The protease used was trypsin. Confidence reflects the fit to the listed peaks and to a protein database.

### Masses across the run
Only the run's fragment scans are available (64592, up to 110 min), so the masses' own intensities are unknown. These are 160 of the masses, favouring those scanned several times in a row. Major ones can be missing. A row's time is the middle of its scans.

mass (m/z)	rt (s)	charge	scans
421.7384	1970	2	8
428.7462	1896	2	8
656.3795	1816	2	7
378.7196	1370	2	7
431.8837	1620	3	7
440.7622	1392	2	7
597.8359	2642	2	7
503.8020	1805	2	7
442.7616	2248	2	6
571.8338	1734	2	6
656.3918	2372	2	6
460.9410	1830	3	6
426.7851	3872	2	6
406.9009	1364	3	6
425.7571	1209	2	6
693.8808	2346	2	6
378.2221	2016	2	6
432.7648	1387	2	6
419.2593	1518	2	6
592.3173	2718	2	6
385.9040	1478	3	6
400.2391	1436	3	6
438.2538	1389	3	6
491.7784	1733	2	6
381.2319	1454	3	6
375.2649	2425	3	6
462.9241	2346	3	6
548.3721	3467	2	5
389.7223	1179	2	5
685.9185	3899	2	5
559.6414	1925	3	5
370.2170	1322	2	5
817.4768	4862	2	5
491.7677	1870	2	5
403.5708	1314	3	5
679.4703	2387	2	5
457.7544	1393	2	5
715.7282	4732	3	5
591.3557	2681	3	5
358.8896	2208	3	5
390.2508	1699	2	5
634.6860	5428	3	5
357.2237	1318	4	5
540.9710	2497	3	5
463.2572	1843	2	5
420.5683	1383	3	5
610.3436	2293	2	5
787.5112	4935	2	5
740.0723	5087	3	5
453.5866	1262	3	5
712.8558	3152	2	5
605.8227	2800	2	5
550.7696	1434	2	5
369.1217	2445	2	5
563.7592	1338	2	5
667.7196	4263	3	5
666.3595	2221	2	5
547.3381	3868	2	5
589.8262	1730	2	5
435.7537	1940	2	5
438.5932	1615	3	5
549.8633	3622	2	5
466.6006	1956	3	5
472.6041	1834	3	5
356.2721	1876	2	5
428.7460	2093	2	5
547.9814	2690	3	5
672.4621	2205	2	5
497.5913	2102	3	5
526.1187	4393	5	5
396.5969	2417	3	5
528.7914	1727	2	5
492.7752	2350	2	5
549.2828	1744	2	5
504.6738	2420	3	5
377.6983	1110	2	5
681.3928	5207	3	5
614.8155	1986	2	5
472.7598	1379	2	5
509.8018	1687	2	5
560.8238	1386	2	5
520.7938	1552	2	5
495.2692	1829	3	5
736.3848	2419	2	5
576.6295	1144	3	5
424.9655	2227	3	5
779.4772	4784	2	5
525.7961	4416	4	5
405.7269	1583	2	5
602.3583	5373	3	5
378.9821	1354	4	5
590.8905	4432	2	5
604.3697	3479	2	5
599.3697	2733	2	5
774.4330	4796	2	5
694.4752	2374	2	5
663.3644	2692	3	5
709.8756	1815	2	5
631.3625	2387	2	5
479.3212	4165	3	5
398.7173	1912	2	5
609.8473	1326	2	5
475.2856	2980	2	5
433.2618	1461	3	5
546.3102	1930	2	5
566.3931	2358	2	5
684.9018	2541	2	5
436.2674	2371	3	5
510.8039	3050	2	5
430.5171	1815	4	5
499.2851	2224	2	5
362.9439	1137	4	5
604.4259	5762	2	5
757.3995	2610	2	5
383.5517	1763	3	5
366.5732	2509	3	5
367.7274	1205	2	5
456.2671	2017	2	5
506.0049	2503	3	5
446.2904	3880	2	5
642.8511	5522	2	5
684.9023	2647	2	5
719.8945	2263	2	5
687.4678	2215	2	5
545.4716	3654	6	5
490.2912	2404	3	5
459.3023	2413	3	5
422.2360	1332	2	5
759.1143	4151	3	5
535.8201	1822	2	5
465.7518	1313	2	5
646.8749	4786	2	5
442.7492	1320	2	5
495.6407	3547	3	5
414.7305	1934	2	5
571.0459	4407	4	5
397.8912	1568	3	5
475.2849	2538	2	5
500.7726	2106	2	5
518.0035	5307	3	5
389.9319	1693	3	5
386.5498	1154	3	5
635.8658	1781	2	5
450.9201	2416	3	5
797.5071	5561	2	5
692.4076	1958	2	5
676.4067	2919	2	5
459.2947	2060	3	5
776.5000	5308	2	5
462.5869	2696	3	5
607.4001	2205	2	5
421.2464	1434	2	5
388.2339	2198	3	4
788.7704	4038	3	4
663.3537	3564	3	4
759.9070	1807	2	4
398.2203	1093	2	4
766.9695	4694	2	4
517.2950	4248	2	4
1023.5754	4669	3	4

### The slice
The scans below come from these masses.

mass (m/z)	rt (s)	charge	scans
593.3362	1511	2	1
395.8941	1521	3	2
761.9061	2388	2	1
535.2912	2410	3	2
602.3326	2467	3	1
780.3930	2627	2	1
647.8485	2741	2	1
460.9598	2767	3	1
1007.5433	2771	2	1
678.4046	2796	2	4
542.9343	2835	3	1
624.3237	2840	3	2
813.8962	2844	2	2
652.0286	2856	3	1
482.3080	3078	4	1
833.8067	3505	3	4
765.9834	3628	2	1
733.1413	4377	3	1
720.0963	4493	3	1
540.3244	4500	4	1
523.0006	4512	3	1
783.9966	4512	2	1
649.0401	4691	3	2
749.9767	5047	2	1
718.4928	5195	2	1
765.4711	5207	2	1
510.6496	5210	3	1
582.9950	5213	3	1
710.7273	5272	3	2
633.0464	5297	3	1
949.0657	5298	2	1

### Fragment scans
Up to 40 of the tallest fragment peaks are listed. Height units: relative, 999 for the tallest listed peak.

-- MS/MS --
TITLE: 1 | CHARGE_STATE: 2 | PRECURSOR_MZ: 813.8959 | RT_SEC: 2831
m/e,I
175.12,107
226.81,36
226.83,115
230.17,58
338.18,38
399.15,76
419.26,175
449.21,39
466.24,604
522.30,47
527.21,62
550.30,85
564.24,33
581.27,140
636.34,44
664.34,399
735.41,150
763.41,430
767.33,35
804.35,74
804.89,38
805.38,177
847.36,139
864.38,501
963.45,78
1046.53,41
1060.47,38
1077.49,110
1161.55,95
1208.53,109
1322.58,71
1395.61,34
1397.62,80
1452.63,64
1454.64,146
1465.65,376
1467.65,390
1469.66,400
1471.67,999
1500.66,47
Fragment ions:
466.24,y3
864.38,y7
763.41,b4
664.34,b3
805.38,precursor-NH3++
419.26,b1
735.41,a4
581.27,y4
847.36,y7-NH3
1077.49,y9
1208.53,y10
175.12,y1
1161.55,b8
550.30,b2
963.45,y8
399.15,internal-PGED
527.21,internal-PGEDQ
522.30,a2
636.34,a3
1046.53,b7
449.21,y3-NH3
804.89,precursor-H2O++
1060.47,y9-NH3
338.18,y2
767.33,y6
564.24,y4-NH3
Best hit: [+304.2071]-NMNVPGEDQYR (confidence 99%)

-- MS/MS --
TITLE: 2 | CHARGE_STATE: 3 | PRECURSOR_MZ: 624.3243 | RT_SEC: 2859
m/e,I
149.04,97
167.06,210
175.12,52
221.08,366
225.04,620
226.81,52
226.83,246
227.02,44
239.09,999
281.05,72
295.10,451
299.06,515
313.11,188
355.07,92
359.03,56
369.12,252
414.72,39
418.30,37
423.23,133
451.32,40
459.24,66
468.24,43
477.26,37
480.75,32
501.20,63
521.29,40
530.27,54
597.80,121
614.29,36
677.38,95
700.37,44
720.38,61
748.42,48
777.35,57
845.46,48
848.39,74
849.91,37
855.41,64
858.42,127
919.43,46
Fragment ions:
423.23,y7++
597.80,y10++
677.38,b4
530.27,y4-NH3
175.12,y1
845.46,y7
748.42,b5
700.37,y6-NH3
414.72,y7-NH3++
418.30,b1
480.75,y8++
Best hit: [+304.2071]-IGSDAYN[+0.9840]QGLSERR (confidence 85%)

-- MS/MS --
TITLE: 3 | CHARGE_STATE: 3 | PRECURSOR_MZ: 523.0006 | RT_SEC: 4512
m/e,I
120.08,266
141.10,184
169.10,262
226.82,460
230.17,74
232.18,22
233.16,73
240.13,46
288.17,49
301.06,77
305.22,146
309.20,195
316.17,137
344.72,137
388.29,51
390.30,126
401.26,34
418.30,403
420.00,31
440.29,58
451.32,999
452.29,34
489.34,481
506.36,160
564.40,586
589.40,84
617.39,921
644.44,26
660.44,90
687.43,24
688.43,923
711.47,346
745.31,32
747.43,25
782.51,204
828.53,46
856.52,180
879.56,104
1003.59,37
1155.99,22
Fragment ions:
451.32,y1
688.43,b4
617.39,b3
564.40,y2
489.34,b2
418.30,b1
711.47,y3
120.08,immonium F
169.10,internal-AP
782.51,y4
141.10,internal-AP-CO
856.52,b6
305.22,tag ion
316.17,internal-PAF
390.30,a1
879.56,y5
660.44,a4
589.40,a3
440.29,y5++
828.53,a6
240.13,internal-APA
1003.59,b7
Best hit: [+304.2071]-IAQAPAFLK[+304.2071] (confidence 99%)

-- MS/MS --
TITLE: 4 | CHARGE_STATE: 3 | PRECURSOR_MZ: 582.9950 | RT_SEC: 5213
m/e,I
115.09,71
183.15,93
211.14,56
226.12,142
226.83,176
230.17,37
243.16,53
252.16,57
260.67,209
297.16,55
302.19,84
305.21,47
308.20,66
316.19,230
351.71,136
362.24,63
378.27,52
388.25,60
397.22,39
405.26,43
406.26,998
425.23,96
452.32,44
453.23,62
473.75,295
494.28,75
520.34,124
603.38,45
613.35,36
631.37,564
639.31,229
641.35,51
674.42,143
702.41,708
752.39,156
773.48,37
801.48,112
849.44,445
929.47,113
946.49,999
Fragment ions:
946.49,y7
406.26,b1
702.41,b4
631.37,b3
849.44,y6
473.75,y7++
639.31,y4
752.39,y5
674.42,a4
226.12,internal-PQ
929.47,y7-NH3
801.48,b5
425.23,y6++
183.15,internal-PI-CO
494.28,internal-PPIW
308.20,internal-PPI
453.23,y3
211.14,internal-PI
297.16,internal-PQA
378.27,a1
305.21,tag ion
603.38,a3
397.22,internal-PIW
773.48,a5
Best hit: [+304.2071]-TPQAVPPIWFMR (confidence 99%)

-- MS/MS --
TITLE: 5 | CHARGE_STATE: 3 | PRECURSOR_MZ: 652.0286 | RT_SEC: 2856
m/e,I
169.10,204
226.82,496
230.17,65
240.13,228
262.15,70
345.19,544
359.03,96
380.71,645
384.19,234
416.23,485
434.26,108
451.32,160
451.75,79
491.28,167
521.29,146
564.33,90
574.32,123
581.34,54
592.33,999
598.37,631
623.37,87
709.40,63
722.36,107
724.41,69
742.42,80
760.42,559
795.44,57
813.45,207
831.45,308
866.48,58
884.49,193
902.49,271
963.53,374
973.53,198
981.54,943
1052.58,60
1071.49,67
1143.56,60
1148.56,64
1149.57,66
Fragment ions: nothing assigned
Best hit: unidentified

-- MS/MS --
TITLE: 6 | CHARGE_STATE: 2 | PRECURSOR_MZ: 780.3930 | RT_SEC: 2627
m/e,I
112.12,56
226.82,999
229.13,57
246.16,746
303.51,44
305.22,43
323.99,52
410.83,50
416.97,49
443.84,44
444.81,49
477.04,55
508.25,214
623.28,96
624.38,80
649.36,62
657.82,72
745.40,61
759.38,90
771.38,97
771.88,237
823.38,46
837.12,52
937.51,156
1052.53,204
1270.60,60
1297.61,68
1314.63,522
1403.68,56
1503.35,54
Fragment ions:
246.16,y2
1314.63,b8
771.88,precursor-NH3++
508.25,y4
1052.53,b6
937.51,b5
771.38,precursor-H2O++
623.28,y5
624.38,b2
657.82,b8++
1297.61,b8-NH3
229.13,y2-NH3
305.22,tag ion
Best hit: [+304.2071]-YRPTDDFDAR (confidence 90%)

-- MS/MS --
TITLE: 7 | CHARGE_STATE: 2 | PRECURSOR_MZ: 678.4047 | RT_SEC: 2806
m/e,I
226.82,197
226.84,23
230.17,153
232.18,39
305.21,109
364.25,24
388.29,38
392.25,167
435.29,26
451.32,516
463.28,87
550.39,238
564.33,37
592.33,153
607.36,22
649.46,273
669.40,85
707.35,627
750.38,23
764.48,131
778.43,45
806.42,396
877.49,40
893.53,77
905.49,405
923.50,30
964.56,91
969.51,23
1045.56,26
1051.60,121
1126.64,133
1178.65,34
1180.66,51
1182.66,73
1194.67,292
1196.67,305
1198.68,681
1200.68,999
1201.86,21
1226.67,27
Fragment ions:
707.35,b4
451.32,y1
905.49,b6
806.42,b5
649.46,y3
550.39,y2
592.33,b3
764.48,y4
305.21,tag ion
669.40,precursor-H2O++
778.43,a5
877.49,a6
564.33,a3
Best hit: [+304.2071]-TADDVVK[+304.2071] (confidence 40%)

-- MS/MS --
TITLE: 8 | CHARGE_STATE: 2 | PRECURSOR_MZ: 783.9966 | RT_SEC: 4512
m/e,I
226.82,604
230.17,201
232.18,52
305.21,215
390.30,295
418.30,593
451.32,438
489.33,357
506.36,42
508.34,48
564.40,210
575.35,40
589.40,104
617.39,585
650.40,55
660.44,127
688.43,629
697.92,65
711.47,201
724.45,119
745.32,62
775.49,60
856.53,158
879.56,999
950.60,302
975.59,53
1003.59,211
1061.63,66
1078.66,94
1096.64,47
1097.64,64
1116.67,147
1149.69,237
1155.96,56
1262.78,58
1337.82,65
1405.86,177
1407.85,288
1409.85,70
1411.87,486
Same neutral mass as scan 3, at another charge and at about the same time. Recurring here: scan 3's b3, b4, b6, b7, y1, y2, y3 and y5.
Fragment ions:
879.56,y5
688.43,b4
418.30,b1
617.39,b3
451.32,y1
489.33,b2
950.60,y6
390.30,a1
1149.69,y8
305.21,tag ion
1003.59,b7
564.40,y2
711.47,y3
856.53,b6
1116.67,b8
660.44,a4
589.40,a3
1078.66,y7
1061.63,y7-NH3
775.49,precursor-NH3++
975.59,a7
575.35,y8++
Best hit: [+304.2071]-IAQAPAFLK[+304.2071] (confidence 99%)

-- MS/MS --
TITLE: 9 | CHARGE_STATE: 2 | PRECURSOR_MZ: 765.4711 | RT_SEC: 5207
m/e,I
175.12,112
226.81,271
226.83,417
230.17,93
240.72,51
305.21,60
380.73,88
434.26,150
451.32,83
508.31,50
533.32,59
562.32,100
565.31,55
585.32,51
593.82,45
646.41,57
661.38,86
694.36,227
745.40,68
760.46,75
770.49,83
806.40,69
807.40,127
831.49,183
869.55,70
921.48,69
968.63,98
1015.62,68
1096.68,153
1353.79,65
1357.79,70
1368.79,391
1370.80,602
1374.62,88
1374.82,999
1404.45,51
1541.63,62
Fragment ions:
831.49,b5
1096.68,y10
434.26,b1
175.12,y1
562.32,b2
968.63,y9
661.38,b3
770.49,y7
760.46,b4
869.55,y8
1015.62,b7
305.21,tag ion
Best hit: [+304.2071]-EQVVALANLLR (confidence 99%)

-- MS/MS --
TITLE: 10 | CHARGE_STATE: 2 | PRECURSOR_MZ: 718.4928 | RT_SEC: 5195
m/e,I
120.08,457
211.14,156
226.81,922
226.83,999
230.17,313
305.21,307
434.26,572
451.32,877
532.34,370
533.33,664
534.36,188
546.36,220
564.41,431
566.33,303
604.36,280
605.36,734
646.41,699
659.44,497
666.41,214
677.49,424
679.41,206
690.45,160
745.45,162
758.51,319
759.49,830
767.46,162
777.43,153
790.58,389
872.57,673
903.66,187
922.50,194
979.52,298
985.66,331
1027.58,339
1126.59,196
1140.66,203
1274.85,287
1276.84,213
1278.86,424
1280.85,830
Fragment ions:
451.32,y1
759.49,b4
646.41,b3
872.57,b5
533.33,b2
434.26,b1
564.41,y2
677.49,y3
790.58,y4
985.66,b6
305.21,tag ion
903.66,y5
Best hit: [+304.2071]-EVLILLK[+304.2071] (confidence 50%) or [+304.2071]-EVLLLLK[+304.2071] (confidence 50%)

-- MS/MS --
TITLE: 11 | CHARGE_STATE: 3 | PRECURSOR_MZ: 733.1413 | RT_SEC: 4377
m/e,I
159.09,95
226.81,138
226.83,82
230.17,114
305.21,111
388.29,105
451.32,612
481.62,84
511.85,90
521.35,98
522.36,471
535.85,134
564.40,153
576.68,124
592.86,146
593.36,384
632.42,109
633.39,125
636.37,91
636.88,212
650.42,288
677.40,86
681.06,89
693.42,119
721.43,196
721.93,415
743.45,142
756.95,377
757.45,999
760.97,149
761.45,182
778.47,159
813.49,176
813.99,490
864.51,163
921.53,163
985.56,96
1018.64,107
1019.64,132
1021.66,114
Fragment ions:
451.32,y1
564.40,y2
760.97,b8++
305.21,tag ion
632.42,b6++
511.85,b4++
Best hit: [+304.2071]-AK[+304.2071]LTLQEQLLK[+304.2071] (confidence 90%)

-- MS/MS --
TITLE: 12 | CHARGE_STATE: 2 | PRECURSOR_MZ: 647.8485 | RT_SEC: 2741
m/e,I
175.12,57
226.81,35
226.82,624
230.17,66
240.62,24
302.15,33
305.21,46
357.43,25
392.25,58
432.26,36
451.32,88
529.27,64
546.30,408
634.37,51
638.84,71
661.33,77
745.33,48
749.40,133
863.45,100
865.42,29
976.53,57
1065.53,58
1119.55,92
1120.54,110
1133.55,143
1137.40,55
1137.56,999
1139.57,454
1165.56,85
Fragment ions:
546.30,y5
749.40,b4
863.45,b5
661.33,y6
638.84,precursor-H2O++
529.27,y5-NH3
392.25,b1
175.12,y1
976.53,b6
634.37,b3
305.21,tag ion
432.26,y4
302.15,y3-NH3
Best hit: [+304.2071]-SLQ[+0.9840]DNLGSR (confidence 98%)

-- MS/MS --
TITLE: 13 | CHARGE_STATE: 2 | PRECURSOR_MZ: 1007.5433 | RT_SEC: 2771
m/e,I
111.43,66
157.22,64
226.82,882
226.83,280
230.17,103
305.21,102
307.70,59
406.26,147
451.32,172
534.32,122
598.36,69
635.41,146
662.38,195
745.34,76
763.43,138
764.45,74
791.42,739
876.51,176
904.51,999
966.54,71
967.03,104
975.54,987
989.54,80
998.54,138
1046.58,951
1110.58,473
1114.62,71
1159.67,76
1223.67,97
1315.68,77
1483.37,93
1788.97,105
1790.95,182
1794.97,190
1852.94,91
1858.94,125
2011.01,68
Fragment ions:
904.51,b5
975.54,precursor-CH4SO++
1046.58,y7-CH4SO
791.42,b4
1110.58,y7
662.38,b3
876.51,a5
451.32,y1
406.26,b1
635.41,y3-CH4SO
998.54,precursor-H2O++
763.43,a4
534.32,b2
305.21,tag ion
1223.67,y8
1315.68,b9
1159.67,y8-CH4SO
764.45,y4-CH4SO
598.36,y2
Best hit: [+304.2071]-TQQEIPNAETM[+15.9949]K[+304.2071] (confidence 99%)

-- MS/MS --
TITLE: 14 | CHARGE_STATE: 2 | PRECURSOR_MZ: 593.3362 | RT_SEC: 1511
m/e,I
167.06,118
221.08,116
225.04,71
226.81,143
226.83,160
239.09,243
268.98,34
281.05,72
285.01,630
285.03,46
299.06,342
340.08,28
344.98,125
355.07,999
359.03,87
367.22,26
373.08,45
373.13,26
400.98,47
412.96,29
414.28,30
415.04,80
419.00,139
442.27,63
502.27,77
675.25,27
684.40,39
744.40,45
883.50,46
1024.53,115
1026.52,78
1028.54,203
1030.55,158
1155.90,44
Fragment ions:
502.27,y5
442.27,b1
883.50,b6
744.40,y7
684.40,b3
414.28,a1
Best hit: [+304.2071]-HIEGAAQR (confidence 90%)

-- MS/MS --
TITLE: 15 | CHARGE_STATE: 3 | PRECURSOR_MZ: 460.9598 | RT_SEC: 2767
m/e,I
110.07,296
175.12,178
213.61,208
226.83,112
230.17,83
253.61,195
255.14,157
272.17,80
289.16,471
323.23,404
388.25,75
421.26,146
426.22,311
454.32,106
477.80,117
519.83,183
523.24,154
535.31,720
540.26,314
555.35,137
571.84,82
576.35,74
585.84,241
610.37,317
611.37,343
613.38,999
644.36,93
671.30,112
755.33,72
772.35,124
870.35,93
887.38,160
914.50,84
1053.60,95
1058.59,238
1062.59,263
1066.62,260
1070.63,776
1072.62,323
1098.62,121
Fragment ions:
519.83,b4++
175.12,y1
255.14,y2-NH3
555.35,b5++
454.32,b3++
644.36,y6
272.17,y2
Best hit: [+304.2071]-K[+304.2071]LGMAPR (confidence 90%)

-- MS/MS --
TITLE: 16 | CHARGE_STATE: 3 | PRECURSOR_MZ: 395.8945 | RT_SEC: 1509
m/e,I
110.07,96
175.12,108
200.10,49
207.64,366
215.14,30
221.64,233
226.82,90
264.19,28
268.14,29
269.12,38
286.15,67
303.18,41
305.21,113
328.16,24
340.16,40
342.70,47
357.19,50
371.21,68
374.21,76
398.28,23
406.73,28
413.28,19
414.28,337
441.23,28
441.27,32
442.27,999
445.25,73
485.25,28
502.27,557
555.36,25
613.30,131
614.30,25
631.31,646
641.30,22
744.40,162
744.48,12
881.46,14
The same neutral mass as scan 14, at another charge and at about the same time. The peaks in common include that scan's b1, y5 and y7.
Fragment ions:
442.27,b1
631.31,y6
502.27,y5
414.28,a1
221.64,b1++
744.40,y7
613.30,y6-H2O
305.21,tag ion
175.12,y1
110.07,immonium H
374.21,y3
445.25,y4
371.21,b4++
286.15,y2-NH3
357.19,y3-NH3
200.10,internal-AQ
342.70,b3++
303.18,y2
485.25,y5-NH3
406.73,b5++
555.36,b2
328.16,internal-GAAQ
Best hit: [+304.2071]-HIEGAAQR (confidence 99%)

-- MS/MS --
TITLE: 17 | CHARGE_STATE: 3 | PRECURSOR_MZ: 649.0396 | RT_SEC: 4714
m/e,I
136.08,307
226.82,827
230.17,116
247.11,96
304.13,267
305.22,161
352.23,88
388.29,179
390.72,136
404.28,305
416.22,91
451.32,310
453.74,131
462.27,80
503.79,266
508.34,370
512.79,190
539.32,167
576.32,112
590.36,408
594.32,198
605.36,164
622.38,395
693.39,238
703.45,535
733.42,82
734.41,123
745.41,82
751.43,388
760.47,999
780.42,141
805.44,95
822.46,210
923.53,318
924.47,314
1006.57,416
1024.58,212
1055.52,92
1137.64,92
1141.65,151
Fragment ions:
760.47,b4
703.45,b3
1006.57,b6-H2O
590.36,b2
622.38,y3
751.43,y4
508.34,y2
923.53,b5
451.32,y1
136.08,immonium Y
404.28,b1
1024.58,b6
822.46,y5
605.36,y3-NH3
305.22,tag ion
734.41,y4-NH3
805.44,y5-NH3
733.42,y4-H2O
Best hit: [+304.2071]-VWLGYTVAENGK[+304.2071] (confidence 99%)

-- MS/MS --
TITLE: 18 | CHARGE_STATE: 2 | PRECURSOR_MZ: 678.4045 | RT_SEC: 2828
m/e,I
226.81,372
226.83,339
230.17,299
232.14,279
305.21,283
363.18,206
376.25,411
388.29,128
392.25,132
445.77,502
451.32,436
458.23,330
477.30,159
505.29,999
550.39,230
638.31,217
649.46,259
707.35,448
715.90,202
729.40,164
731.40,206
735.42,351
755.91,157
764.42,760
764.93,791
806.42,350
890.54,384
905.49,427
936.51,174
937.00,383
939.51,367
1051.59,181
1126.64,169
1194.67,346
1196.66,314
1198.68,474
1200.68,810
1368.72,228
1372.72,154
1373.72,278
Fragment ions:
707.35,b4
451.32,y1
905.49,b6
806.42,b5
305.21,tag ion
649.46,y3
550.39,y2
477.30,b2
Best hit: [+304.2071]-TADDVVK[+304.2071] (confidence 30%)

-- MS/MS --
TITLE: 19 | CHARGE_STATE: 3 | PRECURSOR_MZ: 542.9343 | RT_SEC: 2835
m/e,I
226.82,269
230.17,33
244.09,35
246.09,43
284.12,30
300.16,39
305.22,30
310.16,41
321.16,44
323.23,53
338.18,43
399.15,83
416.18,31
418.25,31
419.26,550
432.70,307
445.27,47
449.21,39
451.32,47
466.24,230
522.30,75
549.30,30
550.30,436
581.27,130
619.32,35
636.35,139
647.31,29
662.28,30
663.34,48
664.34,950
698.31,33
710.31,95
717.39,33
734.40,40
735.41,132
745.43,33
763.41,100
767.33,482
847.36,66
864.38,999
Same neutral mass as scan 1, in a different charge state and at about the same time. Shared peaks include that scan's b2, b3, b4, y2, y3, y4, y6 and y7.
Fragment ions:
864.38,y7
664.34,b3
419.26,b1
767.33,y6
550.30,b2
432.70,y7++
466.24,y3
636.35,a3
735.41,a4
581.27,y4
763.41,b4
710.31,y5
399.15,internal-PGED
522.30,a2
847.36,y7-NH3
321.16,y2-NH3
338.18,y2
246.09,internal-MN
449.21,y3-NH3
244.09,internal-DQ
305.22,tag ion
284.12,internal-PGE
647.31,b3-NH3
Best hit: [+304.2071]-NMNVPGEDQYR (confidence 99%)

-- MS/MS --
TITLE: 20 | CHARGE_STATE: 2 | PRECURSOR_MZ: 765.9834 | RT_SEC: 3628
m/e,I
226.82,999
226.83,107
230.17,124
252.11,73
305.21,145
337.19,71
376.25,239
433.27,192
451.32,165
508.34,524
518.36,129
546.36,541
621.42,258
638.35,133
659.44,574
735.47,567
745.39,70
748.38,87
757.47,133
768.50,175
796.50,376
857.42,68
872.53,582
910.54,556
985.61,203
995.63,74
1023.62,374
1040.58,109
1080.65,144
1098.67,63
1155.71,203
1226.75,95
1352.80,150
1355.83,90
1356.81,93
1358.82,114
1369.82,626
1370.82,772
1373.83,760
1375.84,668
Fragment ions:
872.53,y5
659.44,b4
735.47,y4
910.54,b6
546.36,b3
508.34,y2
796.50,b5
1023.62,b7
621.42,y3
376.25,b1
1155.71,y8
985.61,y6
433.27,b2
768.50,a5
451.32,y1
305.21,tag ion
1080.65,b8
757.47,precursor-NH3++
518.36,a3
995.63,a7
252.11,internal-HN
Best hit: [+304.2071]-AGLLHNIGK[+304.2071] (confidence 99%)

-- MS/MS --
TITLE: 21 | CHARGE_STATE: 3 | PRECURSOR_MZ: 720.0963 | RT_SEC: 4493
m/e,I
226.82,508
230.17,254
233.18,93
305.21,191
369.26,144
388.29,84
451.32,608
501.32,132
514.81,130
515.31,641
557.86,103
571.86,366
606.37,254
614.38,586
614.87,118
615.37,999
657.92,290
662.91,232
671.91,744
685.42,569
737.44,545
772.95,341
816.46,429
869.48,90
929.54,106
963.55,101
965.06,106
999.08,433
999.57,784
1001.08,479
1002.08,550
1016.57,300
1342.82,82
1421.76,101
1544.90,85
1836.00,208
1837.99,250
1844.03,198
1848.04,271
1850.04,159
Fragment ions:
615.37,b5++
671.91,b6++
515.31,b3++
451.32,y1
614.38,y2
685.42,y3
737.44,b7++
816.46,y4
571.86,b4++
772.95,b8++
1016.57,y6
606.37,b5-H2O++
662.91,b6-H2O++
305.21,tag ion
369.26,b1++
929.54,y5
1421.76,y9
1544.90,b8
1342.82,b6
Best hit: [+304.2071]-K[+304.2071]YEISLMAYK[+304.2071] (confidence 99%)

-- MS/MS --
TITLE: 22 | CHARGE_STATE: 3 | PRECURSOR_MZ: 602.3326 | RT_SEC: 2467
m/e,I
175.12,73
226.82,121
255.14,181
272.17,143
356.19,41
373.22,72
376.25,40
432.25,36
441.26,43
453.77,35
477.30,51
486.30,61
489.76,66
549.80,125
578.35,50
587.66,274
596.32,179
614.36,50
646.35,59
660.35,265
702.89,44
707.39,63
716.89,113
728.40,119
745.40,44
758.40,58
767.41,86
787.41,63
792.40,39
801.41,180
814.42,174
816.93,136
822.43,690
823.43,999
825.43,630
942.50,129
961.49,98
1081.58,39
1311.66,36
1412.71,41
Fragment ions:
660.35,b9++
255.14,y2-NH3
596.32,b8++
272.17,y2
942.50,y8
549.80,y9++
728.40,y6
716.89,b10++
961.49,b6-NH3
767.41,b11++
175.12,y1
373.22,y3
489.76,b6++
707.39,b4
486.30,y4
758.40,b11-H2O++
477.30,b2
614.36,y5
578.35,b3
356.19,y3-NH3
1412.71,y12-NH3
376.25,b1
1081.58,y9-NH3
1311.66,y11-NH3
432.25,b5++
Best hit: [+304.2071]-ATTERDVNQLTPR (confidence 99%)

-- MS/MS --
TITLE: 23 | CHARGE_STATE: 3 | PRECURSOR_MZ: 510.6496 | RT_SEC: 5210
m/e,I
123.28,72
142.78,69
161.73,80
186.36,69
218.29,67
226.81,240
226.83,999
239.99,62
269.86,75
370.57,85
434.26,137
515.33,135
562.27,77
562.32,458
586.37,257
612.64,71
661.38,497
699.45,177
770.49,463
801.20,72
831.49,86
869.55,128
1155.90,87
The same neutral mass as scan 9, at another charge and at about the same time. Recurring here: that scan's b1, b2, b3, b5, y7 and y8.
Fragment ions:
661.38,b3
770.49,y7
562.32,b2
586.37,y5
699.45,y6
434.26,b1
515.33,y4
869.55,y8
831.49,b5
Best hit: [+304.2071]-EQVVALANLLR (confidence 99%)

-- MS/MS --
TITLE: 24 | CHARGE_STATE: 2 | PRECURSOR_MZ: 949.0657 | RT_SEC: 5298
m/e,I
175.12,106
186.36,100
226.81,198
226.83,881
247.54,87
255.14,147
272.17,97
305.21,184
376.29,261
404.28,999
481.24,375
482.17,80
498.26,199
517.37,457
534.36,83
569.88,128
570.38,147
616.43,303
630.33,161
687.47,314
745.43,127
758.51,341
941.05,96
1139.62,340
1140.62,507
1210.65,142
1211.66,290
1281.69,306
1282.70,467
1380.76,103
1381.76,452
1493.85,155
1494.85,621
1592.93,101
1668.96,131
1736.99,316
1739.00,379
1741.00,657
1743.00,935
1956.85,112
Fragment ions:
404.28,b1
1282.70,y12 13C
517.37,b2
758.51,b5
1139.62,y10
687.47,b4
1281.69,y12
616.43,b3
376.29,a1
305.21,tag ion
630.33,y5
1493.85,y14
255.14,y2-NH3
1210.65,y11
175.12,y1
1380.76,y13
272.17,y2
Best hit: [+304.2071]-VIVAAPVIAELNMPR (confidence 99%)

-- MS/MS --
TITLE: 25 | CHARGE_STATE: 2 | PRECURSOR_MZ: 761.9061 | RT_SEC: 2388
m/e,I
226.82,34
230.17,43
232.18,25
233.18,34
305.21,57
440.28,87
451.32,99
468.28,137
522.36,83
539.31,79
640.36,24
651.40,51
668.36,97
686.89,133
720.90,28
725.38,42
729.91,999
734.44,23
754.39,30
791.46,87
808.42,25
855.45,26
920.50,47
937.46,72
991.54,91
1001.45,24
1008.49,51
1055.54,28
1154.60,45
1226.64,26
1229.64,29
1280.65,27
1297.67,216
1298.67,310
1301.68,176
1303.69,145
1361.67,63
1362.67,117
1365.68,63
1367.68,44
Fragment ions:
729.91,precursor-CH4SO++
468.28,b1
451.32,y1
668.36,b3
991.54,y7-CH4SO
440.28,a1
791.46,y5-CH4SO
522.36,y2
539.31,b2
937.46,b6-CH4SO
305.21,tag ion
651.40,y3
1008.49,b7-CH4SO
920.50,y6-CH4SO
725.38,b4
1055.54,y7
855.45,y5
808.42,b5-CH4SO
640.36,a3
1001.45,b6
734.44,y4-CH4SO
Best hit: [+304.2071]-YAEGM[+15.9949]EAK[+304.2071] (confidence 99%)

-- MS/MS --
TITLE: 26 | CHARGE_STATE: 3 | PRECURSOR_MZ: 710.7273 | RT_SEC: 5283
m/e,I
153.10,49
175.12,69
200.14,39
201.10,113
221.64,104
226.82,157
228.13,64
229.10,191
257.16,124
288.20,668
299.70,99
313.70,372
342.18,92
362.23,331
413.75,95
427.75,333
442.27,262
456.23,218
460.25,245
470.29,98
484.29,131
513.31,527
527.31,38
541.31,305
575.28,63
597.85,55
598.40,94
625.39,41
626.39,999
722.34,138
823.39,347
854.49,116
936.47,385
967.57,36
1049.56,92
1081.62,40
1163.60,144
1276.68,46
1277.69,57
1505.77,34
Fragment ions:
626.39,b3
288.20,y2
513.31,b2
936.47,y8
313.70,b3++
823.39,y7
427.75,b5++
362.23,b4++
541.31,b7++
442.27,b1
460.25,y4
456.23,internal-PMIN
229.10,internal-PM
1163.60,y10
722.34,y6
484.29,b6++
257.16,b2++
854.49,b5
201.10,internal-PM-CO
221.64,b1++
598.40,a3
342.18,internal-LPM
1049.56,y9
175.12,y1
228.13,internal-IN
575.28,y5
1277.69,y11 13C
597.85,b8++
1276.68,y11
1081.62,b7
200.14,internal-IN-CO
967.57,b6
Best hit: [+304.2071]-HALPMINILTFDGDIR (confidence 99%)

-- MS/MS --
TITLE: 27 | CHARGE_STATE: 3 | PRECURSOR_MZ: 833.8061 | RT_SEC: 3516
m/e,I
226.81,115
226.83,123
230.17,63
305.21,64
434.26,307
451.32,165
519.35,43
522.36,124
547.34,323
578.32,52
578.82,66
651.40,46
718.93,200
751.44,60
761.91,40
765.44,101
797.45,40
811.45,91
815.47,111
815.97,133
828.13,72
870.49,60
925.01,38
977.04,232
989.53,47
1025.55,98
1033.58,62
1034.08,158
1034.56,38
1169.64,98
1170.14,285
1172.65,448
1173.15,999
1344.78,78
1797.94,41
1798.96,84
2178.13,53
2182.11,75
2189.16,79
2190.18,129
Fragment ions:
547.34,b2
434.26,b1
977.04,y16++
451.32,y1
815.97,y13++ 13C
522.36,y2
815.47,y13++
765.44,y4
811.45,b13++
1344.78,y11
828.13,precursor-NH3+++
578.82,b7++ 13C
305.21,tag ion
1033.58,y17++
870.49,b5
578.32,b7++
989.53,b16++
651.40,y3
519.35,a2
761.91,b12++
925.01,b15++
Best hit: [+304.2071]-ELPPEERPAAGAVINEAK[+304.2071] (confidence 99%)

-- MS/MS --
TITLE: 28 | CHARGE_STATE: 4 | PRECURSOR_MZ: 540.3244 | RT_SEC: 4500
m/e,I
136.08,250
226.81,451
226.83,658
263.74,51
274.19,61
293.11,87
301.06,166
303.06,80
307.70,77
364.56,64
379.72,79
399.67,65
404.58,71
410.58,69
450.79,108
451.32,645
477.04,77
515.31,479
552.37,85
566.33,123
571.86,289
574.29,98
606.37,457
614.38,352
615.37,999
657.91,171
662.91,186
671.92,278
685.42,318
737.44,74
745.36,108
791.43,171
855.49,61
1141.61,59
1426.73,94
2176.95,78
The same neutral mass as scan 21, at another charge and at about the same time. Recurring here: that scan's b3++, b4++, b5++, b6++, y1, y2 and y3.
Fragment ions:
615.37,b5++
451.32,y1
515.31,b3++
606.37,b5-H2O++
614.38,y2
685.42,y3
571.86,b4++
671.92,b6++
136.08,immonium Y
662.91,b6-H2O++
450.79,b2++
293.11,internal-YE
307.70,y2++
Best hit: [+304.2071]-K[+304.2071]YEISLMAYK[+304.2071] (confidence 99%)

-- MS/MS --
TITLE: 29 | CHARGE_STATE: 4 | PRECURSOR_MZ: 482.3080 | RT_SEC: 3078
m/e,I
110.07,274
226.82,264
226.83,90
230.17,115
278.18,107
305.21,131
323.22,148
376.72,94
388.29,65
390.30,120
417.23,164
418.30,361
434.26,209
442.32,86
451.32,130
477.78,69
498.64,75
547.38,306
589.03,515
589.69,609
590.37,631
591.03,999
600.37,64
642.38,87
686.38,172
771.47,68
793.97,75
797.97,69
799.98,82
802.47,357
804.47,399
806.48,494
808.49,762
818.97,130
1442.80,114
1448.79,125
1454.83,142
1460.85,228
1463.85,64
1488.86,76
Fragment ions:
547.38,y4++
434.26,b1
417.23,b4++
305.21,tag ion
451.32,y1
442.32,y2++
Best hit: [+304.2071]-EWGRPIK[+304.2071]K[+304.2071] (confidence 85%)

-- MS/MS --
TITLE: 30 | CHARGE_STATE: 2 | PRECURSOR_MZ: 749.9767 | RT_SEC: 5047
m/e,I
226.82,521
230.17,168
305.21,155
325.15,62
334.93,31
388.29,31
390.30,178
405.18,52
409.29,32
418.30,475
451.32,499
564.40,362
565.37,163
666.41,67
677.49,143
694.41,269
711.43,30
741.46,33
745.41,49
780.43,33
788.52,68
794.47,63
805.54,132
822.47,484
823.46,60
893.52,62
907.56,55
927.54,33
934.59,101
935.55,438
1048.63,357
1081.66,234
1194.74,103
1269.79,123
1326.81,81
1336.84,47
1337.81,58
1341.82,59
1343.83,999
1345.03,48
Fragment ions:
451.32,y1
822.47,b4
418.30,b1
935.55,b5
564.40,y2
1048.63,b6
694.41,b3
1081.66,y6
390.30,a1
565.37,b2
305.21,tag ion
677.49,y3
805.54,y4
934.59,y5
788.52,y4-NH3
666.41,a3
794.47,a4
907.56,a5
405.18,internal-FEQ
741.46,precursor-NH3++
Best hit: [+304.2071]-LFEQIIK[+304.2071] (confidence 99%)

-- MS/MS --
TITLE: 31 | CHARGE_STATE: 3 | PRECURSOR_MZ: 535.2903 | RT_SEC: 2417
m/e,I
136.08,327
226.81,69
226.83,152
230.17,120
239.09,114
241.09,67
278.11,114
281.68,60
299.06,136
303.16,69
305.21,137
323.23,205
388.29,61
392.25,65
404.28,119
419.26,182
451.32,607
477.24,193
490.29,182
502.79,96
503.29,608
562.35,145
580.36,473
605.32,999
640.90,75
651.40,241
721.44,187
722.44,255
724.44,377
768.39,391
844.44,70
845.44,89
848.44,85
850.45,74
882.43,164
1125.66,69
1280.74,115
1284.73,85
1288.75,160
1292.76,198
Fragment ions:
605.32,b3
451.32,y1
580.36,y2
768.39,b4
136.08,immonium Y
722.44,y4
651.40,y3
419.26,b1
490.29,b2
882.43,b5
562.35,y2-H2O
305.21,tag ion
278.11,internal-YN
281.68,y2-H2O++
Best hit: [+304.2071]-NADYNAAEK[+304.2071] (confidence 99%)

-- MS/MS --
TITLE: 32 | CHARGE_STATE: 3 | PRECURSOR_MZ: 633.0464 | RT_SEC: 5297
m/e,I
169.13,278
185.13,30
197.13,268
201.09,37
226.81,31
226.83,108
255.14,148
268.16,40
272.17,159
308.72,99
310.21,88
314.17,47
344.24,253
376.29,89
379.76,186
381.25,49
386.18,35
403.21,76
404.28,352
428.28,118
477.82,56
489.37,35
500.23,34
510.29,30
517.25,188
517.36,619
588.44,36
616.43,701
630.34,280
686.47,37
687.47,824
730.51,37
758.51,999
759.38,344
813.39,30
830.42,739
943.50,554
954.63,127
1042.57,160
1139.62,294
Same neutral mass as scan 24, at another charge and at about the same time. Recurring here: scan 24's b1, b2, b3, b4, b5, y2, y5 and y10.
Fragment ions:
758.51,b5
687.47,b4
830.42,y7
616.43,b3
517.36,b2
943.50,y8
404.28,b1
759.38,y6
1139.62,y10
630.34,y5
169.13,internal-PV-CO
197.13,internal-PV
517.25,y4
1042.57,y9
272.17,y2
255.14,y2-NH3
954.63,b7
376.29,a1
310.21,internal-PVI
403.21,y3
381.25,internal-APVI
314.17,internal-IAE
268.16,internal-APV
730.51,a5
201.09,internal-AE
588.44,a3
386.18,y3-NH3
489.37,a2
500.23,y4-NH3
185.13,internal-IA
510.29,internal-PVIAE
813.39,y7-NH3
Best hit: [+304.2071]-VIVAAPVIAELNMPR (confidence 99%)

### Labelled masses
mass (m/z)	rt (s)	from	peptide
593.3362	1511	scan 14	[+304.2071]-HIEGAAQR
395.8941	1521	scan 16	[+304.2071]-HIEGAAQR
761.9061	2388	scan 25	[+304.2071]-YAEGM[+15.9949]EAK[+304.2071]
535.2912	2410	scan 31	[+304.2071]-NADYNAAEK[+304.2071]
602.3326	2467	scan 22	[+304.2071]-ATTERDVNQLTPR
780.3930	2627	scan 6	[+304.2071]-YRPTDDFDAR
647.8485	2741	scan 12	[+304.2071]-SLQ[+0.9840]DNLGSR
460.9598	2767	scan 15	[+304.2071]-K[+304.2071]LGMAPR
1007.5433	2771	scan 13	[+304.2071]-TQQEIPNAETM[+15.9949]K[+304.2071]
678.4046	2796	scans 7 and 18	[+304.2071]-TADDVVK[+304.2071] (only a guess)
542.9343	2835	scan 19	[+304.2071]-NMNVPGEDQYR
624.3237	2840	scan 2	[+304.2071]-IGSDAYN[+0.9840]QGLSERR
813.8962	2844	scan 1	[+304.2071]-NMNVPGEDQYR
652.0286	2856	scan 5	unknown
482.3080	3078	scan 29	[+304.2071]-EWGRPIK[+304.2071]K[+304.2071]
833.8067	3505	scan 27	[+304.2071]-ELPPEERPAAGAVINEAK[+304.2071]
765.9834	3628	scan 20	[+304.2071]-AGLLHNIGK[+304.2071]
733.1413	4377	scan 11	[+304.2071]-AK[+304.2071]LTLQEQLLK[+304.2071]
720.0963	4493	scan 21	[+304.2071]-K[+304.2071]YEISLMAYK[+304.2071]
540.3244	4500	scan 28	[+304.2071]-K[+304.2071]YEISLMAYK[+304.2071]
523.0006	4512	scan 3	[+304.2071]-IAQAPAFLK[+304.2071]
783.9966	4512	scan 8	[+304.2071]-IAQAPAFLK[+304.2071]
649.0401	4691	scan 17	[+304.2071]-VWLGYTVAENGK[+304.2071]
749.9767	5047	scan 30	[+304.2071]-LFEQIIK[+304.2071]
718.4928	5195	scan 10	[+304.2071]-EVLILLK[+304.2071] (I or L uncertain)
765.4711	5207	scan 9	[+304.2071]-EQVVALANLLR
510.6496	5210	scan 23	[+304.2071]-EQVVALANLLR
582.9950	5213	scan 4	[+304.2071]-TPQAVPPIWFMR
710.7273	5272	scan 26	[+304.2071]-HALPMINILTFDGDIR
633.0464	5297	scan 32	[+304.2071]-VIVAAPVIAELNMPR
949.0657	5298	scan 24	[+304.2071]-VIVAAPVIAELNMPR